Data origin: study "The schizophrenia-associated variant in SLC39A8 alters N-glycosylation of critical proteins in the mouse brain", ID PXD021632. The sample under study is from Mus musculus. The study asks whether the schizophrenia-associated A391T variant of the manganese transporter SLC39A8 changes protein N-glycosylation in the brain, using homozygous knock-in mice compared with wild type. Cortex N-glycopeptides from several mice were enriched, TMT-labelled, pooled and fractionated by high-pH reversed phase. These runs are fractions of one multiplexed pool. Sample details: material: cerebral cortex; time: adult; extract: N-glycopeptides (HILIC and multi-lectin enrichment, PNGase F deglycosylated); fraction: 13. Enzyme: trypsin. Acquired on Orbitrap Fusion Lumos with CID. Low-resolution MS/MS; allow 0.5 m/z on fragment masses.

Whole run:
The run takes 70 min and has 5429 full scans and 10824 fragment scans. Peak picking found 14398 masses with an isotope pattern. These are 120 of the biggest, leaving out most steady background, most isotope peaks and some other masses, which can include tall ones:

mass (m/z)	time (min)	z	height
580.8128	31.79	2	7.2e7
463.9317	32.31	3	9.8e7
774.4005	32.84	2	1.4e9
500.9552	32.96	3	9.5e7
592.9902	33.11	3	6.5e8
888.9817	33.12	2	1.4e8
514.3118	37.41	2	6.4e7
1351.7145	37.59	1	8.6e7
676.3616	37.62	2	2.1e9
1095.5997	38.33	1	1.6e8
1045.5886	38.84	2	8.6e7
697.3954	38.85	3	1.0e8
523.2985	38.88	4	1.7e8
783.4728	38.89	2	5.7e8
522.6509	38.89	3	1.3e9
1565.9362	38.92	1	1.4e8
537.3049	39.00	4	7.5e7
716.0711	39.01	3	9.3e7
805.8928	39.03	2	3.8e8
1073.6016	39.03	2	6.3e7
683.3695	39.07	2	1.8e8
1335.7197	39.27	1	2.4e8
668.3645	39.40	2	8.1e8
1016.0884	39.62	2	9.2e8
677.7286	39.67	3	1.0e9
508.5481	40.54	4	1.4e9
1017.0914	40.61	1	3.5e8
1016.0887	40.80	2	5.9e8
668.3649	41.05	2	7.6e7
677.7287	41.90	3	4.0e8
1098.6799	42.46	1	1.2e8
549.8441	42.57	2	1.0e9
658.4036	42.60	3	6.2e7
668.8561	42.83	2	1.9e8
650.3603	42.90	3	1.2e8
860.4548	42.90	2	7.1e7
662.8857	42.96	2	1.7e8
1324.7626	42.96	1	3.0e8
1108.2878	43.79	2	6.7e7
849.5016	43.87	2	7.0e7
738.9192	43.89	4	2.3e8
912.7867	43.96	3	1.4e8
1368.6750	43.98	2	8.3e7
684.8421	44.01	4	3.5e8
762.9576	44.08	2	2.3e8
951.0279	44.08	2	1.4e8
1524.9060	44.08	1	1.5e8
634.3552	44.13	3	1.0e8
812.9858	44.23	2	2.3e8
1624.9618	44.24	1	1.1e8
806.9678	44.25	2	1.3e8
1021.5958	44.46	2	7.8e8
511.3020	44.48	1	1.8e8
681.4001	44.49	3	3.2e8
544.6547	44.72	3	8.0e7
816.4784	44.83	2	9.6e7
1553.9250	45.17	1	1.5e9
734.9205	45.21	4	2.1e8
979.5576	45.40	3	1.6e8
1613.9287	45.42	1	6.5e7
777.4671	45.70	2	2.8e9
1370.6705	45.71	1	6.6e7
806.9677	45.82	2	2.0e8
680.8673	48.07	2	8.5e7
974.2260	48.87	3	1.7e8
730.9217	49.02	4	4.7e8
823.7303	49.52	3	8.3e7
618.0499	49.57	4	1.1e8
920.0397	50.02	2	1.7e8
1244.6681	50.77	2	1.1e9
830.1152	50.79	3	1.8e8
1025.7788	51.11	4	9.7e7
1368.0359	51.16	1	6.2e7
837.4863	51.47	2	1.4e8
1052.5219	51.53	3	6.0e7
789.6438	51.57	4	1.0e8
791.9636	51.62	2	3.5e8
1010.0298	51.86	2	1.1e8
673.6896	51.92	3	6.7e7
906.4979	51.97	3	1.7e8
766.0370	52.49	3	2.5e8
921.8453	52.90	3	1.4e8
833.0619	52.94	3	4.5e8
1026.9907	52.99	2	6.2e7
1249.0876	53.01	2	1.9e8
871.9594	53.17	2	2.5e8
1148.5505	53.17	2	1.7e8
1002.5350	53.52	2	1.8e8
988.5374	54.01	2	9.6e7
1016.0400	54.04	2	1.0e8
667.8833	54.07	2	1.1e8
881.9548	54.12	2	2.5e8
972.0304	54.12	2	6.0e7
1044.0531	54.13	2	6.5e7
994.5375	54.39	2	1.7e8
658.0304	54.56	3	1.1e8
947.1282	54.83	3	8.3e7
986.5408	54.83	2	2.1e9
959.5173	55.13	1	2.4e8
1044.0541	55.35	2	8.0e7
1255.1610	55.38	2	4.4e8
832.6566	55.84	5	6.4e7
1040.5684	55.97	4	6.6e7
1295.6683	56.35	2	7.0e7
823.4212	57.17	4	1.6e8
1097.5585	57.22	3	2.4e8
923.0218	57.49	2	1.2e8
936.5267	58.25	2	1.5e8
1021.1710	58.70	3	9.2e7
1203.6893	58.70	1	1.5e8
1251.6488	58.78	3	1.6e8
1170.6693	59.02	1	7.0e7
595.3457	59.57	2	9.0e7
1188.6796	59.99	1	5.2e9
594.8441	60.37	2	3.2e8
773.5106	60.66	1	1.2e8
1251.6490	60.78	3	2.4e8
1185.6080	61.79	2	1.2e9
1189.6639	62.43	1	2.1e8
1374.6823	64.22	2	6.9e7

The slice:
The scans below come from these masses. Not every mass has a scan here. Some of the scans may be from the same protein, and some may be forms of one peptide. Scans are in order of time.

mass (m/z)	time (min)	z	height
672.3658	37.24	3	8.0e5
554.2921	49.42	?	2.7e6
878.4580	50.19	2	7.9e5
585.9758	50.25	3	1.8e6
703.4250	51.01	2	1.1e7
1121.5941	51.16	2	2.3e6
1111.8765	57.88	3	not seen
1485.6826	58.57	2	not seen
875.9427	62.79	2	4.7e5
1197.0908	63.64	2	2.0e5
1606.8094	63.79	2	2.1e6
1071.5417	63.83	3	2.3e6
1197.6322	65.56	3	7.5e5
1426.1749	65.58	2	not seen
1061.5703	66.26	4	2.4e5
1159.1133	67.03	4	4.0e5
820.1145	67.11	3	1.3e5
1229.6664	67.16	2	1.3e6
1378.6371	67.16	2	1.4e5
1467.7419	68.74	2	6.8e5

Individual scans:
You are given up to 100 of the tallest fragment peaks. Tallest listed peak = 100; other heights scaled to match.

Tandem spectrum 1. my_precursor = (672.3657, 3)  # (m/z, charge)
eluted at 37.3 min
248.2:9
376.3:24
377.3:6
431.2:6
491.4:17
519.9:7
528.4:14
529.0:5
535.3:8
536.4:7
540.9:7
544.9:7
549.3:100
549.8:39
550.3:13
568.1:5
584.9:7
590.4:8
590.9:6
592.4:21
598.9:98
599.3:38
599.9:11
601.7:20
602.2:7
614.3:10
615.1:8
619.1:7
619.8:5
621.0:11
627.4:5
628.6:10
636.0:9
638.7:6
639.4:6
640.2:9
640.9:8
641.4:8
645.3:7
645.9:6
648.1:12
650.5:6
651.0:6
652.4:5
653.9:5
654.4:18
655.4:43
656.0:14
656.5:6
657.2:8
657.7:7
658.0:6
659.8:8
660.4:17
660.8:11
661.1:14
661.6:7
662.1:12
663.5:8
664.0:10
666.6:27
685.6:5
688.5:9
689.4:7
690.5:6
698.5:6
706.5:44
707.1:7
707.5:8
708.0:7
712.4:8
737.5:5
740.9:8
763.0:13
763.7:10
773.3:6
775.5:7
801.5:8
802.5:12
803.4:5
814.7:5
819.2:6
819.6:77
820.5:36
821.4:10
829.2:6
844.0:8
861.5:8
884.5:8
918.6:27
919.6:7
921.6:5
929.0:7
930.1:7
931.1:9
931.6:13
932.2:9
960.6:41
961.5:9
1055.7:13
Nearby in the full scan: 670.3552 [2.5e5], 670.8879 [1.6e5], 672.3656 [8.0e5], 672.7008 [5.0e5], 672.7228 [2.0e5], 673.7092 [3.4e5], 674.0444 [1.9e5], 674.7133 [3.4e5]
Best hit: [TMT6plex]-TSSQNNVHVLNTN[Deamidated]K[TMT6plex]
Probability: 99%
Source protein: Contactin-3 (Cntn3, Q07409)
Marked peaks: 376.3 -> y1, 377.3 -> y1+i, 491.4 -> y2, 528.4 -> y7^2, 549.3 -> b8^2, 592.4 -> y3, 598.9 -> b9^2, 655.4 -> b10^2, 666.6 -> parent-H2O^3, 706.5 -> y4, 712.4 -> b11^2, 763.0 -> b12^2, 801.5 -> y5-H2O, 819.6 -> y5, 861.5 -> b6, 918.6 -> y6, 919.6 -> y6+i, 960.6 -> b7, 961.5 -> b7+i, 1055.7 -> y7

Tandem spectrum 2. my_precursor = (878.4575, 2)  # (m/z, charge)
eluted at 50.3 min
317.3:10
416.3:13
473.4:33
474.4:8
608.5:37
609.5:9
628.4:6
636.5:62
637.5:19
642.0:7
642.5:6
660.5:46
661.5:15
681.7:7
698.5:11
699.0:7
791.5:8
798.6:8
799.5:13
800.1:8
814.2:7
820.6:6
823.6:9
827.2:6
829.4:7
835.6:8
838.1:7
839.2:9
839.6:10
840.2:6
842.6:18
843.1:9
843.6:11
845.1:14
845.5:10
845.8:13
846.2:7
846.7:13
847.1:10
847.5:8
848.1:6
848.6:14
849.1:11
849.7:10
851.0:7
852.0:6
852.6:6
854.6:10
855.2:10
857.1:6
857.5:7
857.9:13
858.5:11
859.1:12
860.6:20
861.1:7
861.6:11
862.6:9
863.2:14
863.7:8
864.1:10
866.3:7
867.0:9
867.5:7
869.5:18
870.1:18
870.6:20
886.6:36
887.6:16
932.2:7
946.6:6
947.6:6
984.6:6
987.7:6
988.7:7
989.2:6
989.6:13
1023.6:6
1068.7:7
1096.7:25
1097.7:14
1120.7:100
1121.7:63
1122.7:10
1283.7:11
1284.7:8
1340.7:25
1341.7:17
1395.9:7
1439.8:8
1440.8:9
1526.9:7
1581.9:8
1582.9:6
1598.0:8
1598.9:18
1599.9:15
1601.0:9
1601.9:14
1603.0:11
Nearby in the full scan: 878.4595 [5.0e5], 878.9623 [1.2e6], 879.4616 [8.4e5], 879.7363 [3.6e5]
Best hit: [TMT6plex]-SVGYPHPEWIWR
Probability: 99%
Source protein: Neuroplastin (Nptn, P97300)
Marked peaks: 317.3 -> b1, 416.3 -> b2, 473.4 -> b3, 474.4 -> y3, 608.5 -> a4, 636.5 -> b4, 637.5 -> b4+i, 660.5 -> y4, 661.5 -> y4+i, 698.5 -> b10^2, 791.5 -> b11^2, 842.6 -> a6, 852.6 -> b6-H2O, 870.6 -> b6, 886.6 -> y6, 887.6 -> y6+i, 1023.6 -> y7, 1068.7 -> a8, 1096.7 -> b8, 1097.7 -> b8+i, 1120.7 -> y8, 1121.7 -> y8+i, 1283.7 -> y9, 1284.7 -> y9+i, 1340.7 -> y10, 1341.7 -> y10+i, 1395.9 -> b10, 1439.8 -> y11, 1440.8 -> y11+i, 1581.9 -> b11, 1582.9 -> b11+i

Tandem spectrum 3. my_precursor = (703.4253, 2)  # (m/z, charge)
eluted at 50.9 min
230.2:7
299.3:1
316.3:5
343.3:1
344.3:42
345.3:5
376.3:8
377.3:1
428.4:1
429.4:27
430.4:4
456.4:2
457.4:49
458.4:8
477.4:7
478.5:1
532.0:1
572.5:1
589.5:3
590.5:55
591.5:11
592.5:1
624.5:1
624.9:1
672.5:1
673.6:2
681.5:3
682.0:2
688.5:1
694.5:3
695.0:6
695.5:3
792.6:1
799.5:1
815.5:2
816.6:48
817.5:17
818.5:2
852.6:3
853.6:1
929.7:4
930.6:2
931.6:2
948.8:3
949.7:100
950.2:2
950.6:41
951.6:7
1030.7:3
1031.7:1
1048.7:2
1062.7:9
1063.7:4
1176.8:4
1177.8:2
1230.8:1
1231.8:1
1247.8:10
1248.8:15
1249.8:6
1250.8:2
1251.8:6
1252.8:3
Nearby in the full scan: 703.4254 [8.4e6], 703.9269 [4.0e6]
Best hit: [TMT6plex]-NIPFN[Deamidated]LTK[TMT6plex]
Probability: 99%
Source protein: Transmembrane protein 178A (Tmem178a, Q9CZ16)
Marked peaks: 316.3 -> a1, 344.3 -> b1, 376.3 -> y1, 377.3 -> y1+i, 429.4 -> a2, 457.4 -> b2, 458.4 -> b2+i, 477.4 -> y2, 478.5 -> y2+i, 590.5 -> y3, 591.5 -> y3+i, 694.5 -> parent-H2O^2, 816.6 -> b5, 817.5 -> b5+i, 852.6 -> y5, 853.6 -> y5+i, 929.7 -> b6, 930.6 -> b6+i, 931.6 -> y6-H2O, 949.7 -> y6, 1030.7 -> b7, 1031.7 -> b7+i, 1062.7 -> y7, 1063.7 -> y7+i

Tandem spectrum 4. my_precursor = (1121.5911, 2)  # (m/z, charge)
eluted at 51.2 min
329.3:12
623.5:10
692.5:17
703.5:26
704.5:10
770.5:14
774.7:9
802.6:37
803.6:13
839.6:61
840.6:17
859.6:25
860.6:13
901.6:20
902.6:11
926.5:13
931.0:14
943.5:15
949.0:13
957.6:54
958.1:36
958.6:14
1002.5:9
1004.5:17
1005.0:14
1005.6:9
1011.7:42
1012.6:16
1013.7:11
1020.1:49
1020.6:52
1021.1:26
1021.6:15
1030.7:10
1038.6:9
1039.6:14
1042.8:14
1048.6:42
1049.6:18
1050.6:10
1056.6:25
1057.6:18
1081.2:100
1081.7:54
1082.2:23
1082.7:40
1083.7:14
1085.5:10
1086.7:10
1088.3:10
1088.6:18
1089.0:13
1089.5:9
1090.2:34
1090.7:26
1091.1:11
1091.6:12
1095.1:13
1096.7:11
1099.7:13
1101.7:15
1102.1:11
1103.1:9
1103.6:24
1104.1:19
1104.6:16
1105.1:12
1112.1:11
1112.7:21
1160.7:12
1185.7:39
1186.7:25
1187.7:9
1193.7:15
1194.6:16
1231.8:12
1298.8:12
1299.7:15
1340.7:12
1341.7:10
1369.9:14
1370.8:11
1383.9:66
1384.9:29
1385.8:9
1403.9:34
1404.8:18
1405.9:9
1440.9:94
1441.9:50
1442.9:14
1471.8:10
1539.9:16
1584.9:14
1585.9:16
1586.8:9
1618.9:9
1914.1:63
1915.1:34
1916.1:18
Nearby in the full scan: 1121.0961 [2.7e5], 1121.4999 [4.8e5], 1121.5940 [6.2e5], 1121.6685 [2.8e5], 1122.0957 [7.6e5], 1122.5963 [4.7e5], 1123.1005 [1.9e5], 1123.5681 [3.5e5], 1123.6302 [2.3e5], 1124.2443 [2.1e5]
Best hit: [TMT6plex]-VPYNVGPGFAGN[Deamidated]FSTQK[TMT6plex]
Probability: 95%
Source protein: Glutamate carboxypeptidase 2 (Folh1, O35409)
Marked peaks: 329.3 -> b1, 692.5 -> y4, 703.5 -> b4, 704.5 -> b4+i, 770.5 -> y13^2, 774.7 -> a5, 802.6 -> b5, 803.6 -> b5+i, 839.6 -> y5, 840.6 -> y5+i, 859.6 -> b6, 860.6 -> b6+i, 957.6 -> y16^2, 1011.7 -> y7, 1012.6 -> y7+i, 1082.7 -> y8, 1083.7 -> y8+i, 1112.7 -> parent-H2O^2, 1160.7 -> b9, 1231.8 -> b10, 1383.9 -> y11, 1384.9 -> y11+i, 1403.9 -> b12, 1404.8 -> b12+i, 1440.9 -> y12, 1441.9 -> y12+i, 1539.9 -> y13, 1914.1 -> y16, 1915.1 -> y16+i

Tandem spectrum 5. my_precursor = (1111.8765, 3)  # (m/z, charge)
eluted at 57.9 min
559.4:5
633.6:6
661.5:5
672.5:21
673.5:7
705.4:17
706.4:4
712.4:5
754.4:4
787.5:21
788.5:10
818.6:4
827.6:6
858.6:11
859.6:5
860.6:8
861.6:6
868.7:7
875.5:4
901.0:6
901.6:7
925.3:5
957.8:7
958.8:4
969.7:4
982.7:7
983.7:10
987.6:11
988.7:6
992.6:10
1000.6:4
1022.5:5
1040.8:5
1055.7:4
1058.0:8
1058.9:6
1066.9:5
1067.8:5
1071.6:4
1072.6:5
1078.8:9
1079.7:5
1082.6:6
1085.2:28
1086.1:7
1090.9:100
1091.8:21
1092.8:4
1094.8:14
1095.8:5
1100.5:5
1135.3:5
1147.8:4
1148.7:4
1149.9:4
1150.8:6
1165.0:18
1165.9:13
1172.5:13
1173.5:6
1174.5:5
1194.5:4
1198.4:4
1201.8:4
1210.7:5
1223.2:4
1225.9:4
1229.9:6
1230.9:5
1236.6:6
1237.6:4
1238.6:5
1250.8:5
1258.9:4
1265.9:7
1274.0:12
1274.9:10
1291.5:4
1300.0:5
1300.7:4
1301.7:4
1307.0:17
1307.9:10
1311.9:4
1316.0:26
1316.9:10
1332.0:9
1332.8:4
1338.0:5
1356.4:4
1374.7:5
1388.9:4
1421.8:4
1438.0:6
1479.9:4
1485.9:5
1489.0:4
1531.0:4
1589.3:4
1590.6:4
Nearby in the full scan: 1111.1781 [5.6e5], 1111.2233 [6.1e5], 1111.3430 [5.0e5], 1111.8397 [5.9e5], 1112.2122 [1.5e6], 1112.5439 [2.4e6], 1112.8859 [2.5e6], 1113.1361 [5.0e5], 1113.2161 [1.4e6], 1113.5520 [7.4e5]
Best hit: [TMT6plex]-ESLLPVTLQC[Carbamidomethyl]N[Deamidated]LTSSSHTLM[Oxidation]YSYWTR
Probability: 85%
Other possibilities: none of these, 15%
Source protein: Neuroplastin (Nptn, P97300)
Marked peaks: 559.4 -> b3, 672.5 -> b4, 673.5 -> b4+i, 712.4 -> y5, 875.5 -> y6, 969.7 -> b7, 992.6 -> y25^3, 1022.5 -> y7, 1082.6 -> b8, 1090.9 -> b18-H2O^2, 1210.7 -> b9, 1236.6 -> y9, 1237.6 -> y9+i, 1274.0 -> y21-H2O^2, 1332.0 -> y22^2, 1485.9 -> b11

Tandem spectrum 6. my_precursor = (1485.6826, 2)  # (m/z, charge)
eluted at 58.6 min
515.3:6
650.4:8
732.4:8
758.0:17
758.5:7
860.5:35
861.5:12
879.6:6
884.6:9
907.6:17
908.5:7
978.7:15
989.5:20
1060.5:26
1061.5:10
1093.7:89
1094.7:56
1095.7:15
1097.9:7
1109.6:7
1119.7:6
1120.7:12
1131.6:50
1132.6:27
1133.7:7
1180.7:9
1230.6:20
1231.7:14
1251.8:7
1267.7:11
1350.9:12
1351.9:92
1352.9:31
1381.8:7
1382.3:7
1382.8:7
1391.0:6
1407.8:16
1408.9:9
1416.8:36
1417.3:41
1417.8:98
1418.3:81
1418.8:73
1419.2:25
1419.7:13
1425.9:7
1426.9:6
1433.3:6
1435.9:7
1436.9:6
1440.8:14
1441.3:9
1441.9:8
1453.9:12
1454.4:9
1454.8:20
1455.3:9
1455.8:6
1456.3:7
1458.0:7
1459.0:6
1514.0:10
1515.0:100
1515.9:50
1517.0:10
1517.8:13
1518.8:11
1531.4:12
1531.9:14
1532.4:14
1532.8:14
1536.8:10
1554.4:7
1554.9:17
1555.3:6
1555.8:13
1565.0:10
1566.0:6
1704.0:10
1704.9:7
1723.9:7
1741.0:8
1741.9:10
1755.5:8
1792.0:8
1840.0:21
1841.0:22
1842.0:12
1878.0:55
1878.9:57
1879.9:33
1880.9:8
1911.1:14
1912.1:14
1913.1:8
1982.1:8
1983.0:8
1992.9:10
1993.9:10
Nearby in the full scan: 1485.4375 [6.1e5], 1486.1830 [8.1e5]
Best hit: [TMT6plex]-LFC[Carbamidomethyl]SGLAN[Deamidated]SSWTWVAAEGAGC[Carbamidomethyl]PEGGR
Probability: 99%
Source protein: Metal transporter CNNM3 (Cnnm3, Q32NY4)
Marked peaks: 515.3 -> y5, 650.4 -> b3, 732.4 -> y7, 860.5 -> y9, 861.5 -> y9+i, 879.6 -> a6, 907.6 -> b6, 908.5 -> b6+i, 978.7 -> b7, 989.5 -> y10, 1060.5 -> y11, 1061.5 -> y11+i, 1093.7 -> b8, 1094.7 -> b8+i, 1131.6 -> y12, 1132.6 -> y12+i, 1180.7 -> b9, 1230.6 -> y13, 1231.7 -> y13+i, 1267.7 -> b10, 1416.8 -> y14, 1425.9 -> a11, 1435.9 -> b11-H2O, 1453.9 -> b11, 1517.8 -> y15, 1518.8 -> y15+i, 1536.8 -> b12-H2O, 1554.9 -> b12, 1704.0 -> y16, 1704.9 -> y16+i, 1723.9 -> b13-NH3, 1741.0 -> b13, 1741.9 -> b13+i, 1840.0 -> b14, 1841.0 -> b14+i, 1878.0 -> y18, 1878.9 -> y18+i, 1911.1 -> b15, 1912.1 -> b15+i, 1982.1 -> b16, 1983.0 -> b16+i, 1992.9 -> y19, 1993.9 -> y19+i

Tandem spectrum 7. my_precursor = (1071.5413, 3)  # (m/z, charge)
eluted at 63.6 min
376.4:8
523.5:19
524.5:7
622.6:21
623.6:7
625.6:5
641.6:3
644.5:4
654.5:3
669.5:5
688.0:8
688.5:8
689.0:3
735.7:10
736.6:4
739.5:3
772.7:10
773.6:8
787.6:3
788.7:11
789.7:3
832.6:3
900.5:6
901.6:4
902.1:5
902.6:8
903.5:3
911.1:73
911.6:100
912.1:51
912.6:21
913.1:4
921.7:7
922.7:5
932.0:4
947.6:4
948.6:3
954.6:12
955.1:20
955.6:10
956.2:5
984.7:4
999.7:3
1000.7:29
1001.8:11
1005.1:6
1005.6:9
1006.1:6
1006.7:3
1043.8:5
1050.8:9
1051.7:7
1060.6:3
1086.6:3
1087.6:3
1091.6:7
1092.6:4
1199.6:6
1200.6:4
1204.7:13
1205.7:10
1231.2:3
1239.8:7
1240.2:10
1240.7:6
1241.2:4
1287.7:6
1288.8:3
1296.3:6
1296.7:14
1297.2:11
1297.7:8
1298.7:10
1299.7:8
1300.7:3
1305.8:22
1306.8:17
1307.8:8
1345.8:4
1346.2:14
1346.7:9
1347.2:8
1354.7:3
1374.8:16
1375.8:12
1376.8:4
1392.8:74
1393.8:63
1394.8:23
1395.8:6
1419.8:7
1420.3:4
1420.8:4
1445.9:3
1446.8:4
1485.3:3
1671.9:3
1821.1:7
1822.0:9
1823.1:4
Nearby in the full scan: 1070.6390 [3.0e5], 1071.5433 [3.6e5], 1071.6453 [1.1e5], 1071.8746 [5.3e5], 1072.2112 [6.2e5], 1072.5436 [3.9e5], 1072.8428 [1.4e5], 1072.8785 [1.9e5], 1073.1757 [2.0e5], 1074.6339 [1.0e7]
Best hit: [TMT6plex]-YYIYN[Deamidated]GSLTSPPC[Carbamidomethyl]TDTVEWIVFK[TMT6plex]
Probability: 95%
Source protein: Receptor-type tyrosine-protein phosphatase zeta (Ptprz1, B9EKR1)
Marked peaks: 376.4 -> y1, 523.5 -> y2, 524.5 -> y2+i, 622.6 -> y3, 623.6 -> y3+i, 669.5 -> b3, 735.7 -> y4, 832.6 -> b4, 911.1 -> y13^2, 921.7 -> y5, 922.7 -> y5+i, 947.6 -> b5, 948.6 -> b5+i, 954.6 -> y14^2, 1005.1 -> y15^2, 1050.8 -> y6, 1051.7 -> y6+i, 1091.6 -> b7, 1092.6 -> b7+i, 1204.7 -> b8, 1205.7 -> b8+i, 1239.8 -> b19^2, 1296.3 -> b20^2, 1305.8 -> b9, 1306.8 -> b9+i, 1345.8 -> b21^2, 1374.8 -> b10-H2O, 1392.8 -> b10, 1393.8 -> b10+i, 1821.1 -> y13, 1822.0 -> y13+i

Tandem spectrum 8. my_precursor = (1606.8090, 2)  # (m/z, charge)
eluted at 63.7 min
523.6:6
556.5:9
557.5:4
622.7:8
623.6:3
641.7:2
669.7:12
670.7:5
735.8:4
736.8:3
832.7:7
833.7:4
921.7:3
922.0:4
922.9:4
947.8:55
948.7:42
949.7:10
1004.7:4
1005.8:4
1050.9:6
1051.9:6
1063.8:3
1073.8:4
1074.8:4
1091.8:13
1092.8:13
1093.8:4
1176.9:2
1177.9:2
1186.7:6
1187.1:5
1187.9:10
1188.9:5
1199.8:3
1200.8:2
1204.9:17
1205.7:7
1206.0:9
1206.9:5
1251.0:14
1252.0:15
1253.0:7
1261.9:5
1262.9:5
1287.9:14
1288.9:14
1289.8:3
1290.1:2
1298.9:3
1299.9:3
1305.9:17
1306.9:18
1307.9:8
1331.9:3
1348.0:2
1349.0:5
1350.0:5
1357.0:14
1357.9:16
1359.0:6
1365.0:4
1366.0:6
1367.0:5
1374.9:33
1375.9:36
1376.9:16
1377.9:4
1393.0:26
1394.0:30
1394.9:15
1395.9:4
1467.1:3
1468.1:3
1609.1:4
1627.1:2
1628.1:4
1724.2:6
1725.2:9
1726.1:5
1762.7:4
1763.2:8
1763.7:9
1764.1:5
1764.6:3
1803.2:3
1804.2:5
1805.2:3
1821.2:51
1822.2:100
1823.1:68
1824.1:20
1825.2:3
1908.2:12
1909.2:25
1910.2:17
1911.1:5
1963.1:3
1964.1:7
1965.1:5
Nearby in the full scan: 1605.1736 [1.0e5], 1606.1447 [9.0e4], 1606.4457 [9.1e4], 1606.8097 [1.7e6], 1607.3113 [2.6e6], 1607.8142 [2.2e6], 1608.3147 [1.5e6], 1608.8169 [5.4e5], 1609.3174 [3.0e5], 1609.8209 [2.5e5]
The same neutral mass as scan 7, at another charge and at about the same time. The peaks in common include that scan's b9, b10, y2, y3, y4, y5, y6 and y13.
Best hit: [TMT6plex]-YYIYN[Deamidated]GSLTSPPC[Carbamidomethyl]TDTVEWIVFK[TMT6plex]
Probability: 95%
Source protein: Receptor-type tyrosine-protein phosphatase zeta (Ptprz1, B9EKR1)
Marked peaks: 523.6 -> y2, 556.5 -> b2, 557.5 -> b2+i, 622.7 -> y3, 623.6 -> y3+i, 641.7 -> a3, 669.7 -> b3, 670.7 -> b3+i, 735.8 -> y4, 832.7 -> b4, 833.7 -> b4+i, 921.7 -> y5, 947.8 -> b5, 948.7 -> b5+i, 1004.7 -> b6, 1050.9 -> y6, 1063.8 -> a7, 1073.8 -> b7-H2O, 1091.8 -> b7, 1176.9 -> a8, 1187.9 -> b8-NH3, 1188.9 -> b8-NH3+i, 1204.9 -> b8, 1251.0 -> y8, 1287.9 -> b9-H2O, 1288.9 -> b9-NH3, 1289.8 -> b9-NH3+i, 1305.9 -> b9, 1348.0 -> y9-H2O, 1349.0 -> y9-NH3, 1350.0 -> y9-NH3+i, 1365.0 -> a10, 1366.0 -> y9, 1367.0 -> y9+i, 1374.9 -> b10-H2O, 1375.9 -> b10-NH3, 1376.9 -> b10-NH3+i, 1393.0 -> b10, 1467.1 -> y10, 1609.1 -> y11-H2O, 1627.1 -> y11, 1724.2 -> y12, 1803.2 -> y13-H2O, 1804.2 -> y13-NH3, 1805.2 -> y13-NH3+i, 1821.2 -> y13, 1908.2 -> y14, 1963.1 -> b15

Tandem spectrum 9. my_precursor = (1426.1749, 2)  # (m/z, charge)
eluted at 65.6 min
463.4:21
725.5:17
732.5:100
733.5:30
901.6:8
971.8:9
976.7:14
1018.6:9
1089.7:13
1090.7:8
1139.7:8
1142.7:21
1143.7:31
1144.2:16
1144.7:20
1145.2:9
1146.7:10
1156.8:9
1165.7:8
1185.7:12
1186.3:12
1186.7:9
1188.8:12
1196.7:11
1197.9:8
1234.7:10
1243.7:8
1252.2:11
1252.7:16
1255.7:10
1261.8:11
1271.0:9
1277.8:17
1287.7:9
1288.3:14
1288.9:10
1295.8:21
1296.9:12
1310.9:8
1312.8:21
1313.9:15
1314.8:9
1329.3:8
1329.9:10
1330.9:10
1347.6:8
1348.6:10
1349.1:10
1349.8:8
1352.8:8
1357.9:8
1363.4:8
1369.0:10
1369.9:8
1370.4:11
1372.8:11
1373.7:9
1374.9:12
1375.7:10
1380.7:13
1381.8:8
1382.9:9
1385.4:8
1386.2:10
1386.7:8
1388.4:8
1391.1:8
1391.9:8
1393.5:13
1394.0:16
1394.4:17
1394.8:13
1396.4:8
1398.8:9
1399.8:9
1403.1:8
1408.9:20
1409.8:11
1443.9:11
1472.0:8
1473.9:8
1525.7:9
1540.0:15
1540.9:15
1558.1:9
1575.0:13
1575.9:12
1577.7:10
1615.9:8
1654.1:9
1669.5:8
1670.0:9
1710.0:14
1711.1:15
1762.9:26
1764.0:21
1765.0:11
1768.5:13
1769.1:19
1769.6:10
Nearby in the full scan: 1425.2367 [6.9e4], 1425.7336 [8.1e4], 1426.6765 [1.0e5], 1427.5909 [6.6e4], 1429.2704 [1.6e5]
Best hit: [TMT6plex]-TGQTDPFLGMMMGLGGGMDFDSK[TMT6plex]
Probability: 99%
Source protein: NAD-dependent protein deacetylase sirtuin-2 (Sirt2, Q8VDQ8)
Marked peaks: 463.4 -> y2, 725.5 -> y4, 732.5 -> b5, 733.5 -> b5+i, 976.7 -> b7, 1089.7 -> b8, 1090.7 -> b8+i, 1142.7 -> y9, 1146.7 -> b9, 1255.7 -> y10, 1277.8 -> b10, 1312.8 -> y11, 1313.9 -> y11+i, 1408.9 -> b11, 1409.8 -> b11+i, 1443.9 -> y12, 1540.0 -> b12, 1540.9 -> b12+i, 1575.0 -> y13, 1575.9 -> y13+i, 1710.0 -> b14, 1711.1 -> b14+i, 1762.9 -> y15, 1764.0 -> y15+i

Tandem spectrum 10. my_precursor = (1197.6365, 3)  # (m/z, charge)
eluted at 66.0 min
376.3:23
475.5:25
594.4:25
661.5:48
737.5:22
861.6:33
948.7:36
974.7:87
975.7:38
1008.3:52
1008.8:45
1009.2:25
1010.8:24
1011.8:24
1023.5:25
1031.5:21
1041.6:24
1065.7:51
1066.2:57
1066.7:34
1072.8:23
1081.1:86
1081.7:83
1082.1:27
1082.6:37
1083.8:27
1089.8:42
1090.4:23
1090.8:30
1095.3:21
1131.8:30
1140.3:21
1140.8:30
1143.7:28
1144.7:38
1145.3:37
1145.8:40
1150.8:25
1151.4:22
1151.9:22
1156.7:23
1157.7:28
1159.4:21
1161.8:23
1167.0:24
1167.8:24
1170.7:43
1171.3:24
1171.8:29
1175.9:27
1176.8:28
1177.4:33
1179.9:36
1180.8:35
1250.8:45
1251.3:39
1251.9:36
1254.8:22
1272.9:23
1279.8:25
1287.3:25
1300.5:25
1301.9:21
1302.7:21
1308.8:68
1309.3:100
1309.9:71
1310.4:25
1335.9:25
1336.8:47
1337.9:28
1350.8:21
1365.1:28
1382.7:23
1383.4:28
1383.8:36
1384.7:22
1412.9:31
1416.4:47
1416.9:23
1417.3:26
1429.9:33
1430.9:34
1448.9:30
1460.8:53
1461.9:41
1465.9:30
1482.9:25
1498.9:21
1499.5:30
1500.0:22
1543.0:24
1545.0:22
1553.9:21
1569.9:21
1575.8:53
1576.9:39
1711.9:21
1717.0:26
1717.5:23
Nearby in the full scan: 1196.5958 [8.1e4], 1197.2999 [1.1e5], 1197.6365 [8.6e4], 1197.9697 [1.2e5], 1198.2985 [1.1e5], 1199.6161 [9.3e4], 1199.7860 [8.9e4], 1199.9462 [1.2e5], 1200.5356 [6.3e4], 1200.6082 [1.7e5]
Best hit: [TMT6plex]-NYSPYYNTIDDLK[TMT6plex]DQIVDLTVGNNK[TMT6plex] at M+1
Probability: 90%
Source protein: Keratin, type I cytoskeletal 9 (KRT9, P35527, Homo sapiens) (or a close relative), a common contaminant
Marked peaks: 376.3 -> y1, 594.4 -> b3, 661.5 -> y4, 861.6 -> y6, 974.7 -> y7, 975.7 -> y7+i, 1008.3 -> y14^2, 1023.5 -> b13^2, 1065.7 -> y15^2, 1081.1 -> b14^2, 1089.8 -> y8, 1131.8 -> b7, 1145.3 -> b15^2, 1179.9 -> y17^2, 1251.3 -> b17^2, 1287.3 -> y19^2, 1301.9 -> y10, 1302.7 -> y10+i, 1308.8 -> b18^2, 1429.9 -> y11, 1430.9 -> y11+i, 1460.8 -> b10, 1461.9 -> b10+i, 1498.9 -> y22^2, 1545.0 -> y12, 1575.8 -> b11, 1576.9 -> b11+i

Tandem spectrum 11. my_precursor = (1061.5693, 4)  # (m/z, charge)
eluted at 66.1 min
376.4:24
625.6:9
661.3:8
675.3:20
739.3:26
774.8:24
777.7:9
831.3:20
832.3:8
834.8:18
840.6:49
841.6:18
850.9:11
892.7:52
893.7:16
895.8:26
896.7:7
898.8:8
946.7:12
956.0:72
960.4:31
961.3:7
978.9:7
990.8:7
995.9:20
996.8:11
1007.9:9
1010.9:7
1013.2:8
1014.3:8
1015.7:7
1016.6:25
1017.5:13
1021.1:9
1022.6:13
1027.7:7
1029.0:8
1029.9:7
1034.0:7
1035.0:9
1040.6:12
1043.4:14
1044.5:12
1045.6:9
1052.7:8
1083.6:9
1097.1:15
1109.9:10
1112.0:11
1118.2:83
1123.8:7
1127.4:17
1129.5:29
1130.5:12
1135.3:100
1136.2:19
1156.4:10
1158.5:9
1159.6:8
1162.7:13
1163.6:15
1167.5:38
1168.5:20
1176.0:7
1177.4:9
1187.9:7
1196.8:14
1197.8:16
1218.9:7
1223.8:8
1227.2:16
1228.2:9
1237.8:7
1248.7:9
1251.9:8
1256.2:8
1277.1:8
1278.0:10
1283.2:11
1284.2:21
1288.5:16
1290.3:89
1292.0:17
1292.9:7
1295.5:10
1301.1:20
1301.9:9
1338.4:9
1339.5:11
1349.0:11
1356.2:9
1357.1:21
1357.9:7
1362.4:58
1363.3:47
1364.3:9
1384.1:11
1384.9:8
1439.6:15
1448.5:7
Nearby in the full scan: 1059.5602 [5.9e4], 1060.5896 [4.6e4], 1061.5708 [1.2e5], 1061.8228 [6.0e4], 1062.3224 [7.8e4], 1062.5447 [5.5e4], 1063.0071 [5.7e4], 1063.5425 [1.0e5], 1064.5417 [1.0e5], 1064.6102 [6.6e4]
Best hit: [TMT6plex]-LASYLDK[TMT6plex]VQ[Deamidated]ALEEANNDLENK[TMT6plex]IQDWYDK[TMT6plex]
Probability: 40%
Other possibilities: [TMT6plex]-LASYLDK[TMT6plex]VQALEEANNDLENK[TMT6plex]IQDWYDK[TMT6plex] at M+1, 20%; [TMT6plex]-LASYLDK[TMT6plex]VQALEEANNDLEN[Deamidated]K[TMT6plex]IQDWYDK[TMT6plex], 5%; [TMT6plex]-LASYLDK[TMT6plex]VQALEEANN[Deamidated]DLENK[TMT6plex]IQDWYDK[TMT6plex], 5%; none of these, 30%
Source protein: Keratin, type I cytoskeletal 9 (KRT9, P35527, Homo sapiens) (or a close relative), a common contaminant, if the peptide is right
Marked peaks under the best match: 376.4 -> y1, 625.6 -> b7^2, 675.3 -> b8^2, 777.7 -> b5 or y8^2, 840.6 -> y4, 841.6 -> y4+i, 892.7 -> b6, 893.7 -> b6+i, 1013.2 -> y12^2, 1083.6 -> y6, 1118.2 -> y22^3 or y14-H2O^2, 1127.4 -> y14^2, 1135.3 -> b24^3, 1162.7 -> y15^2, 1167.5 -> b17^2, 1196.8 -> y7, 1227.2 -> y16^2, 1248.7 -> y25^3, 1290.3 -> b27^3, 1292.0 -> y17^2, 1349.0 -> b8, 1384.1 -> y19^2, 1448.5 -> y20^2

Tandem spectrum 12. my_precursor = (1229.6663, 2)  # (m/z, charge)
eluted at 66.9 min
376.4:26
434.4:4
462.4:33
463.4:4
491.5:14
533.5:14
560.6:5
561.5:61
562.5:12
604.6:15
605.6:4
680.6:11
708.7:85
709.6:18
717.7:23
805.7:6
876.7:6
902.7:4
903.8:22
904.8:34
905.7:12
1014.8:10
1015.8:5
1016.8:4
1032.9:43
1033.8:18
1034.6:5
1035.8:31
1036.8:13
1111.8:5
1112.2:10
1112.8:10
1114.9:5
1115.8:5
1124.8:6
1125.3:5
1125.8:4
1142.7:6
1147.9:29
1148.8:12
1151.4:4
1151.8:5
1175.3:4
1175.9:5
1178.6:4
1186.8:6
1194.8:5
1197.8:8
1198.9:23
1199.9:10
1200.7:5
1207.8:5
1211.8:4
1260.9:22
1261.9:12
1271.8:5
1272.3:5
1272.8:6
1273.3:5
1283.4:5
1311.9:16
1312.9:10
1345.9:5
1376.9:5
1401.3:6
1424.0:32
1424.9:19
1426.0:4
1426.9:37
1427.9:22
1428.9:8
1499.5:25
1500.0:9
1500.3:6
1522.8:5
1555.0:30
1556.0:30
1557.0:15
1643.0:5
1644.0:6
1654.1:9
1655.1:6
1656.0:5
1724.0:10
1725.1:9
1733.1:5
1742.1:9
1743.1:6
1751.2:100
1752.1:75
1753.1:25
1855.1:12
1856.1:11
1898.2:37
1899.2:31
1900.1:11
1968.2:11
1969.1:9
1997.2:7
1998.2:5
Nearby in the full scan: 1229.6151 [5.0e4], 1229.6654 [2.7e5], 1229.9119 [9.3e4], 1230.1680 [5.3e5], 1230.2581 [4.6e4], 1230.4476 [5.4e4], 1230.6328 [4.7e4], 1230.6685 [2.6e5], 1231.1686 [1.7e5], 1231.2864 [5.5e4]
Best hit: [TMT6plex]-TMVFPVMYLN[Deamidated]ESVLIDK[TMT6plex]
Probability: 99%
Source protein: Lysosome membrane protein 2 (Scarb2, O35114)
Marked peaks: 376.4 -> y1, 434.4 -> a2, 462.4 -> b2, 463.4 -> b2+i, 491.5 -> y2, 533.5 -> a3, 561.5 -> b3, 562.5 -> b3+i, 604.6 -> y3, 605.6 -> y3+i, 680.6 -> a4, 708.7 -> b4, 709.6 -> b4+i, 717.7 -> y4, 805.7 -> b5, 876.7 -> a6, 903.8 -> y6, 904.8 -> b6, 905.7 -> b6+i, 1014.8 -> y7-H2O, 1032.9 -> y7, 1033.8 -> y7+i, 1035.8 -> b7, 1036.8 -> b7+i, 1147.9 -> y8, 1148.8 -> y8+i, 1198.9 -> b8, 1199.9 -> b8+i, 1260.9 -> y9, 1261.9 -> y9+i, 1311.9 -> b9, 1312.9 -> b9+i, 1424.0 -> y10, 1424.9 -> y10+i, 1426.9 -> b10, 1427.9 -> b10+i, 1555.0 -> y11, 1643.0 -> b12, 1644.0 -> b12+i, 1654.1 -> y12, 1655.1 -> y12+i, 1724.0 -> b13-H2O, 1733.1 -> y13-H2O, 1742.1 -> b13, 1743.1 -> b13+i, 1751.2 -> y13, 1752.1 -> y13+i, 1855.1 -> b14, 1856.1 -> b14+i, 1898.2 -> y14, 1899.2 -> y14+i, 1968.2 -> b15, 1969.1 -> b15+i, 1997.2 -> y15, 1998.2 -> y15+i

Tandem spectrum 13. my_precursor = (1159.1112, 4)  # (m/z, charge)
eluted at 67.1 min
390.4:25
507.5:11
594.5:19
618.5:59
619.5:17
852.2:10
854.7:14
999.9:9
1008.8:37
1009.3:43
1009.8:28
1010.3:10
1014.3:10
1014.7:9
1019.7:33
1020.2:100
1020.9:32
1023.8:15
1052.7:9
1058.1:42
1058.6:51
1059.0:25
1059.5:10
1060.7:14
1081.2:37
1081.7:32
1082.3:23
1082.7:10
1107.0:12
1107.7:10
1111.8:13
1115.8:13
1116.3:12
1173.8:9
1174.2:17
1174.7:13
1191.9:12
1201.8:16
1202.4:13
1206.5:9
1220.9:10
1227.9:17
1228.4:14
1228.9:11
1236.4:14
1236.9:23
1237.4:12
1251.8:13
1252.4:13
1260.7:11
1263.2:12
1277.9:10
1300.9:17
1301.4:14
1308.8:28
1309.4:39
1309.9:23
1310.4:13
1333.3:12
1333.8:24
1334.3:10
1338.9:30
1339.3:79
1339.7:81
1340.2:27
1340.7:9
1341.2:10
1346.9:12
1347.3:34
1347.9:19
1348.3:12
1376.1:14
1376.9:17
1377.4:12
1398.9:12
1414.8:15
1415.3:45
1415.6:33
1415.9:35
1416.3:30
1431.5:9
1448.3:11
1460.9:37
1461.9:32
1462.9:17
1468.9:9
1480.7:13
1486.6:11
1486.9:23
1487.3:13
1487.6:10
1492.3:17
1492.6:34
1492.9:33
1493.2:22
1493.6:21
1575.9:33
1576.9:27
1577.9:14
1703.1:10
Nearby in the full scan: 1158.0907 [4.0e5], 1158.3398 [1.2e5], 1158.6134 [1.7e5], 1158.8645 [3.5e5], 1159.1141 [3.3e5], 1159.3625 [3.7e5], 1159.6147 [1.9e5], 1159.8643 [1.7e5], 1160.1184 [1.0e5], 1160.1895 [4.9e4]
Best hit: [TMT6plex]-NYSPYYNTIDDLK[TMT6plex]DQ[Deamidated]IVDLTVGNNK[TMT6plex]TLLDIDNTR at M+1
Probability: 45%
Other possibilities: [TMT6plex]-NYSPYYNTIDDLK[TMT6plex]DQIVDLTVGN[Deamidated]NK[TMT6plex]TLLDIDNTR at M+1, 40%; none of these, 15%
Source protein: Keratin, type I cytoskeletal 9 (KRT9, P35527, Homo sapiens) (or a close relative), a common contaminant
Marked peaks under the best match: 390.4 -> y3, 507.5 -> b2, 594.5 -> b3, 618.5 -> y5, 619.5 -> y5+i, 852.2 -> y13^2, 854.7 -> b5, 1008.8 -> y16^2, 1020.2 -> y23^3, 1023.8 -> b13^2, 1058.6 -> y24^3, 1060.7 -> y9, 1081.2 -> b14^2, 1115.8 -> y18^2, 1202.4 -> b16^2, 1236.9 -> y20^2, 1251.8 -> b17^2, 1260.7 -> y29^3, 1309.4 -> b18^2, 1339.3 -> b29^3, 1347.3 -> y31^3, 1415.3 -> b31^3, 1460.9 -> b10, 1461.9 -> b10+i, 1575.9 -> b11, 1576.9 -> b11+i, 1703.1 -> y13

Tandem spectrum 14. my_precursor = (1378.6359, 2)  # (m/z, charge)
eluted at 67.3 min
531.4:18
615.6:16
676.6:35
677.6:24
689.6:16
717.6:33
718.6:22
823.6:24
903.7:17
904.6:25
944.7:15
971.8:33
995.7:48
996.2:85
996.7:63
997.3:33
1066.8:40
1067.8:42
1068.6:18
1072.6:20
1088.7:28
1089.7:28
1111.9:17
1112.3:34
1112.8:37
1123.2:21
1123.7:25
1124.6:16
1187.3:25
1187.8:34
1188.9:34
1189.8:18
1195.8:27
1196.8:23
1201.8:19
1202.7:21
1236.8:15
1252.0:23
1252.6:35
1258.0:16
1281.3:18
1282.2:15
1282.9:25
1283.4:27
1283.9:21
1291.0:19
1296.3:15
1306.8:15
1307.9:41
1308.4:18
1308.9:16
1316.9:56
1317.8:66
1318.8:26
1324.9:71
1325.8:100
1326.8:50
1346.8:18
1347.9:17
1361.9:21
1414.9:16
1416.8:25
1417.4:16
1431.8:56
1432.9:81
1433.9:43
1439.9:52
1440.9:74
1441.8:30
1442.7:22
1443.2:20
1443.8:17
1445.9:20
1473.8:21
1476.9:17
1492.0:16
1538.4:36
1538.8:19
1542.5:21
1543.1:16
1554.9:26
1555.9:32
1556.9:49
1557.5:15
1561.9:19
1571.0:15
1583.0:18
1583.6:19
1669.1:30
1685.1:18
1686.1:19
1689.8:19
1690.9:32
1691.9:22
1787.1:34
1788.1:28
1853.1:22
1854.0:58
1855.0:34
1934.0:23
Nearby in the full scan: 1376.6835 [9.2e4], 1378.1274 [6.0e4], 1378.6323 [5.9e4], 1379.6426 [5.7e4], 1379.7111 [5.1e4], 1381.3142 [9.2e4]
Best hit: [TMT6plex]-DWWWGQ[Deamidated]IDDEEGWFPASFVR
Probability: 45%
Other possibilities: [TMT6plex]-DWWWGQIDDEEGWFPASFVR at M+1, 40%; none of these, 15%
Source protein: Rho guanine nucleotide exchange factor 9 (Arhgef9, Q3UTH8)
Marked peaks under the best match: 531.4 -> b2, 676.6 -> y6, 689.6 -> a3, 717.6 -> b3, 823.6 -> y7, 903.7 -> b4, 1066.8 -> y9, 1089.7 -> b6, 1195.8 -> y10, 1196.8 -> y10+i, 1202.7 -> b7, 1306.8 -> y11-H2O, 1317.8 -> b8, 1318.8 -> b8+i, 1324.9 -> y11, 1432.9 -> b9, 1433.9 -> b9+i, 1439.9 -> y12, 1554.9 -> y13, 1561.9 -> b10, 1690.9 -> b11, 1691.9 -> b11+i, 1854.0 -> y16, 1855.0 -> y16+i, 1934.0 -> b13

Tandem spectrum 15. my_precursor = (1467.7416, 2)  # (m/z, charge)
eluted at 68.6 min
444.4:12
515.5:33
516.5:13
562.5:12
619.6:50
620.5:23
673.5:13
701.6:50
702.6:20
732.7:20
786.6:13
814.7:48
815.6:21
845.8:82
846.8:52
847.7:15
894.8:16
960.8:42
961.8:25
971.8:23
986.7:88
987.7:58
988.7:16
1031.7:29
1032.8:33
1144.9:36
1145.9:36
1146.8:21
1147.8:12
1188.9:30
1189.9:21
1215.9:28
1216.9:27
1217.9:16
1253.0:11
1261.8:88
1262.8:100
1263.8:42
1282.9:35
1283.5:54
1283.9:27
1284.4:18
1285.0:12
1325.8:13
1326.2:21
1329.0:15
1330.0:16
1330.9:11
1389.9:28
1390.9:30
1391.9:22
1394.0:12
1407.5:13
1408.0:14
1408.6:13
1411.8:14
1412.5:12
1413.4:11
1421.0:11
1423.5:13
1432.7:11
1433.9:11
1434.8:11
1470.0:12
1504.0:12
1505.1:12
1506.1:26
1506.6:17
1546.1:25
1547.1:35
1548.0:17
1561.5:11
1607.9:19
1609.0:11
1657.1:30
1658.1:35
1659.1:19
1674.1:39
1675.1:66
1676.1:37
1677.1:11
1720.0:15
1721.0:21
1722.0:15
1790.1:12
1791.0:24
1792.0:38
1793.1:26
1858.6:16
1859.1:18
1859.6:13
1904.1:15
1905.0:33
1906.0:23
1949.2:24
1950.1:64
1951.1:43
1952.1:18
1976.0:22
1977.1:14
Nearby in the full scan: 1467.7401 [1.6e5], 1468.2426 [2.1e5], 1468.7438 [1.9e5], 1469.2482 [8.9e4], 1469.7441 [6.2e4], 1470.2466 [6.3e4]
Best hit: [TMT6plex]-DVAWLGDC[Carbamidomethyl]DQGC[Carbamidomethyl]LALADLLGWK[TMT6plex]
Probability: 99%
Source protein: NAD-dependent protein deacetylase sirtuin-2 (Sirt2, Q8VDQ8)
Marked peaks: 444.4 -> b2, 515.5 -> b3, 516.5 -> b3+i, 562.5 -> y2, 619.6 -> y3, 620.5 -> y3+i, 673.5 -> a4, 701.6 -> b4, 702.6 -> b4+i, 732.7 -> y4, 786.6 -> a5, 814.7 -> b5, 815.6 -> b5+i, 845.8 -> y5, 846.8 -> y5+i, 960.8 -> y6, 961.8 -> y6+i, 986.7 -> b7, 987.7 -> b7+i, 1031.7 -> y7, 1032.8 -> y16^2, 1144.9 -> y8, 1215.9 -> y9, 1216.9 -> y9+i, 1261.8 -> b9, 1329.0 -> y10, 1330.0 -> y10+i, 1389.9 -> b10, 1390.9 -> b10+i, 1546.1 -> y12, 1674.1 -> y13, 1720.0 -> b13, 1791.0 -> b14, 1904.1 -> b15, 1949.2 -> y15

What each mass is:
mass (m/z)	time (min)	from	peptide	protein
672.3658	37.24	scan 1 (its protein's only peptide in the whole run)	[TMT6plex]-TSSQNNVHVLNTN[Deamidated]K[TMT6plex]	Cntn3 (rests on one peptide)
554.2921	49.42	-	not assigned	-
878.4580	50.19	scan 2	[TMT6plex]-SVGYPHPEWIWR	Nptn
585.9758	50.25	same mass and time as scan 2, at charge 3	[TMT6plex]-SVGYPHPEWIWR	Nptn
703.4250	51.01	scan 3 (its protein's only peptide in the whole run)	[TMT6plex]-NIPFN[Deamidated]LTK[TMT6plex]	Tmem178a (rests on one peptide)
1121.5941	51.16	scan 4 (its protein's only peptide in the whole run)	[TMT6plex]-VPYNVGPGFAGN[Deamidated]FSTQK[TMT6plex]	Folh1 (rests on one peptide)
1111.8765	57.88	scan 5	[TMT6plex]-ESLLPVTLQC[Carbamidomethyl]N[Deamidated]LTSSSHTLM[Oxidation]YSYWTR	Nptn
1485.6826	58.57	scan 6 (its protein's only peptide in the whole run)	[TMT6plex]-LFC[Carbamidomethyl]SGLAN[Deamidated]SSWTWVAAEGAGC[Carbamidomethyl]PEGGR	Cnnm3 (rests on one peptide)
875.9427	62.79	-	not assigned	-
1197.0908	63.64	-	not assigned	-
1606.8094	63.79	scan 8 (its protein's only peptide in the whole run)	[TMT6plex]-YYIYN[Deamidated]GSLTSPPC[Carbamidomethyl]TDTVEWIVFK[TMT6plex]	Ptprz1 (rests on one peptide)
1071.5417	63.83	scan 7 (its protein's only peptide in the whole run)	[TMT6plex]-YYIYN[Deamidated]GSLTSPPC[Carbamidomethyl]TDTVEWIVFK[TMT6plex]	Ptprz1 (rests on one peptide)
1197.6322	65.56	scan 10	[TMT6plex]-NYSPYYNTIDDLK[TMT6plex]DQIVDLTVGNNK[TMT6plex] at M+1	KRT9 of Homo sapiens (or a close relative), a contaminant
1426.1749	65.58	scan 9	[TMT6plex]-TGQTDPFLGMMMGLGGGMDFDSK[TMT6plex]	Sirt2
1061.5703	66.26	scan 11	[TMT6plex]-LASYLDK[TMT6plex]VQ[Deamidated]ALEEANNDLENK[TMT6plex]IQDWYDK[TMT6plex] (only a guess)	KRT9 of Homo sapiens (or a close relative), a contaminant, if the peptide is right
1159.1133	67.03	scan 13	[TMT6plex]-NYSPYYNTIDDLK[TMT6plex]DQ[Deamidated]IVDLTVGNNK[TMT6plex]TLLDIDNTR at M+1 (uncertain)	KRT9 of Homo sapiens (or a close relative), a contaminant
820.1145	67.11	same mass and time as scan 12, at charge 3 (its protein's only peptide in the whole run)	[TMT6plex]-TMVFPVMYLN[Deamidated]ESVLIDK[TMT6plex]	Scarb2 (rests on one peptide)
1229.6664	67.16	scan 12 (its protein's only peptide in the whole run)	[TMT6plex]-TMVFPVMYLN[Deamidated]ESVLIDK[TMT6plex]	Scarb2 (rests on one peptide)
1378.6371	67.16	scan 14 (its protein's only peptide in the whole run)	[TMT6plex]-DWWWGQ[Deamidated]IDDEEGWFPASFVR (uncertain)	Arhgef9 (rests on one peptide)
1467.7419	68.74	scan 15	[TMT6plex]-DVAWLGDC[Carbamidomethyl]DQGC[Carbamidomethyl]LALADLLGWK[TMT6plex]	Sirt2

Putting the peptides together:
- Scans 2 and 5: 2 peptides of Neuroplastin (Nptn, P97300). These scans cover residues 160-185 and 260-271 of its 397 residues.
- Scans 9 and 15: 2 peptides of NAD-dependent protein deacetylase sirtuin-2 (Sirt2, Q8VDQ8). These scans cover residues 290-312 and 317-338 of its 389 residues.
- Scans 10 and 13: 2 peptides of Keratin, type I cytoskeletal 9 (KRT9, P35527, Homo sapiens), a common contaminant. These scans cover residues 200-233 of its 623 residues. Scan 11 may belong here too.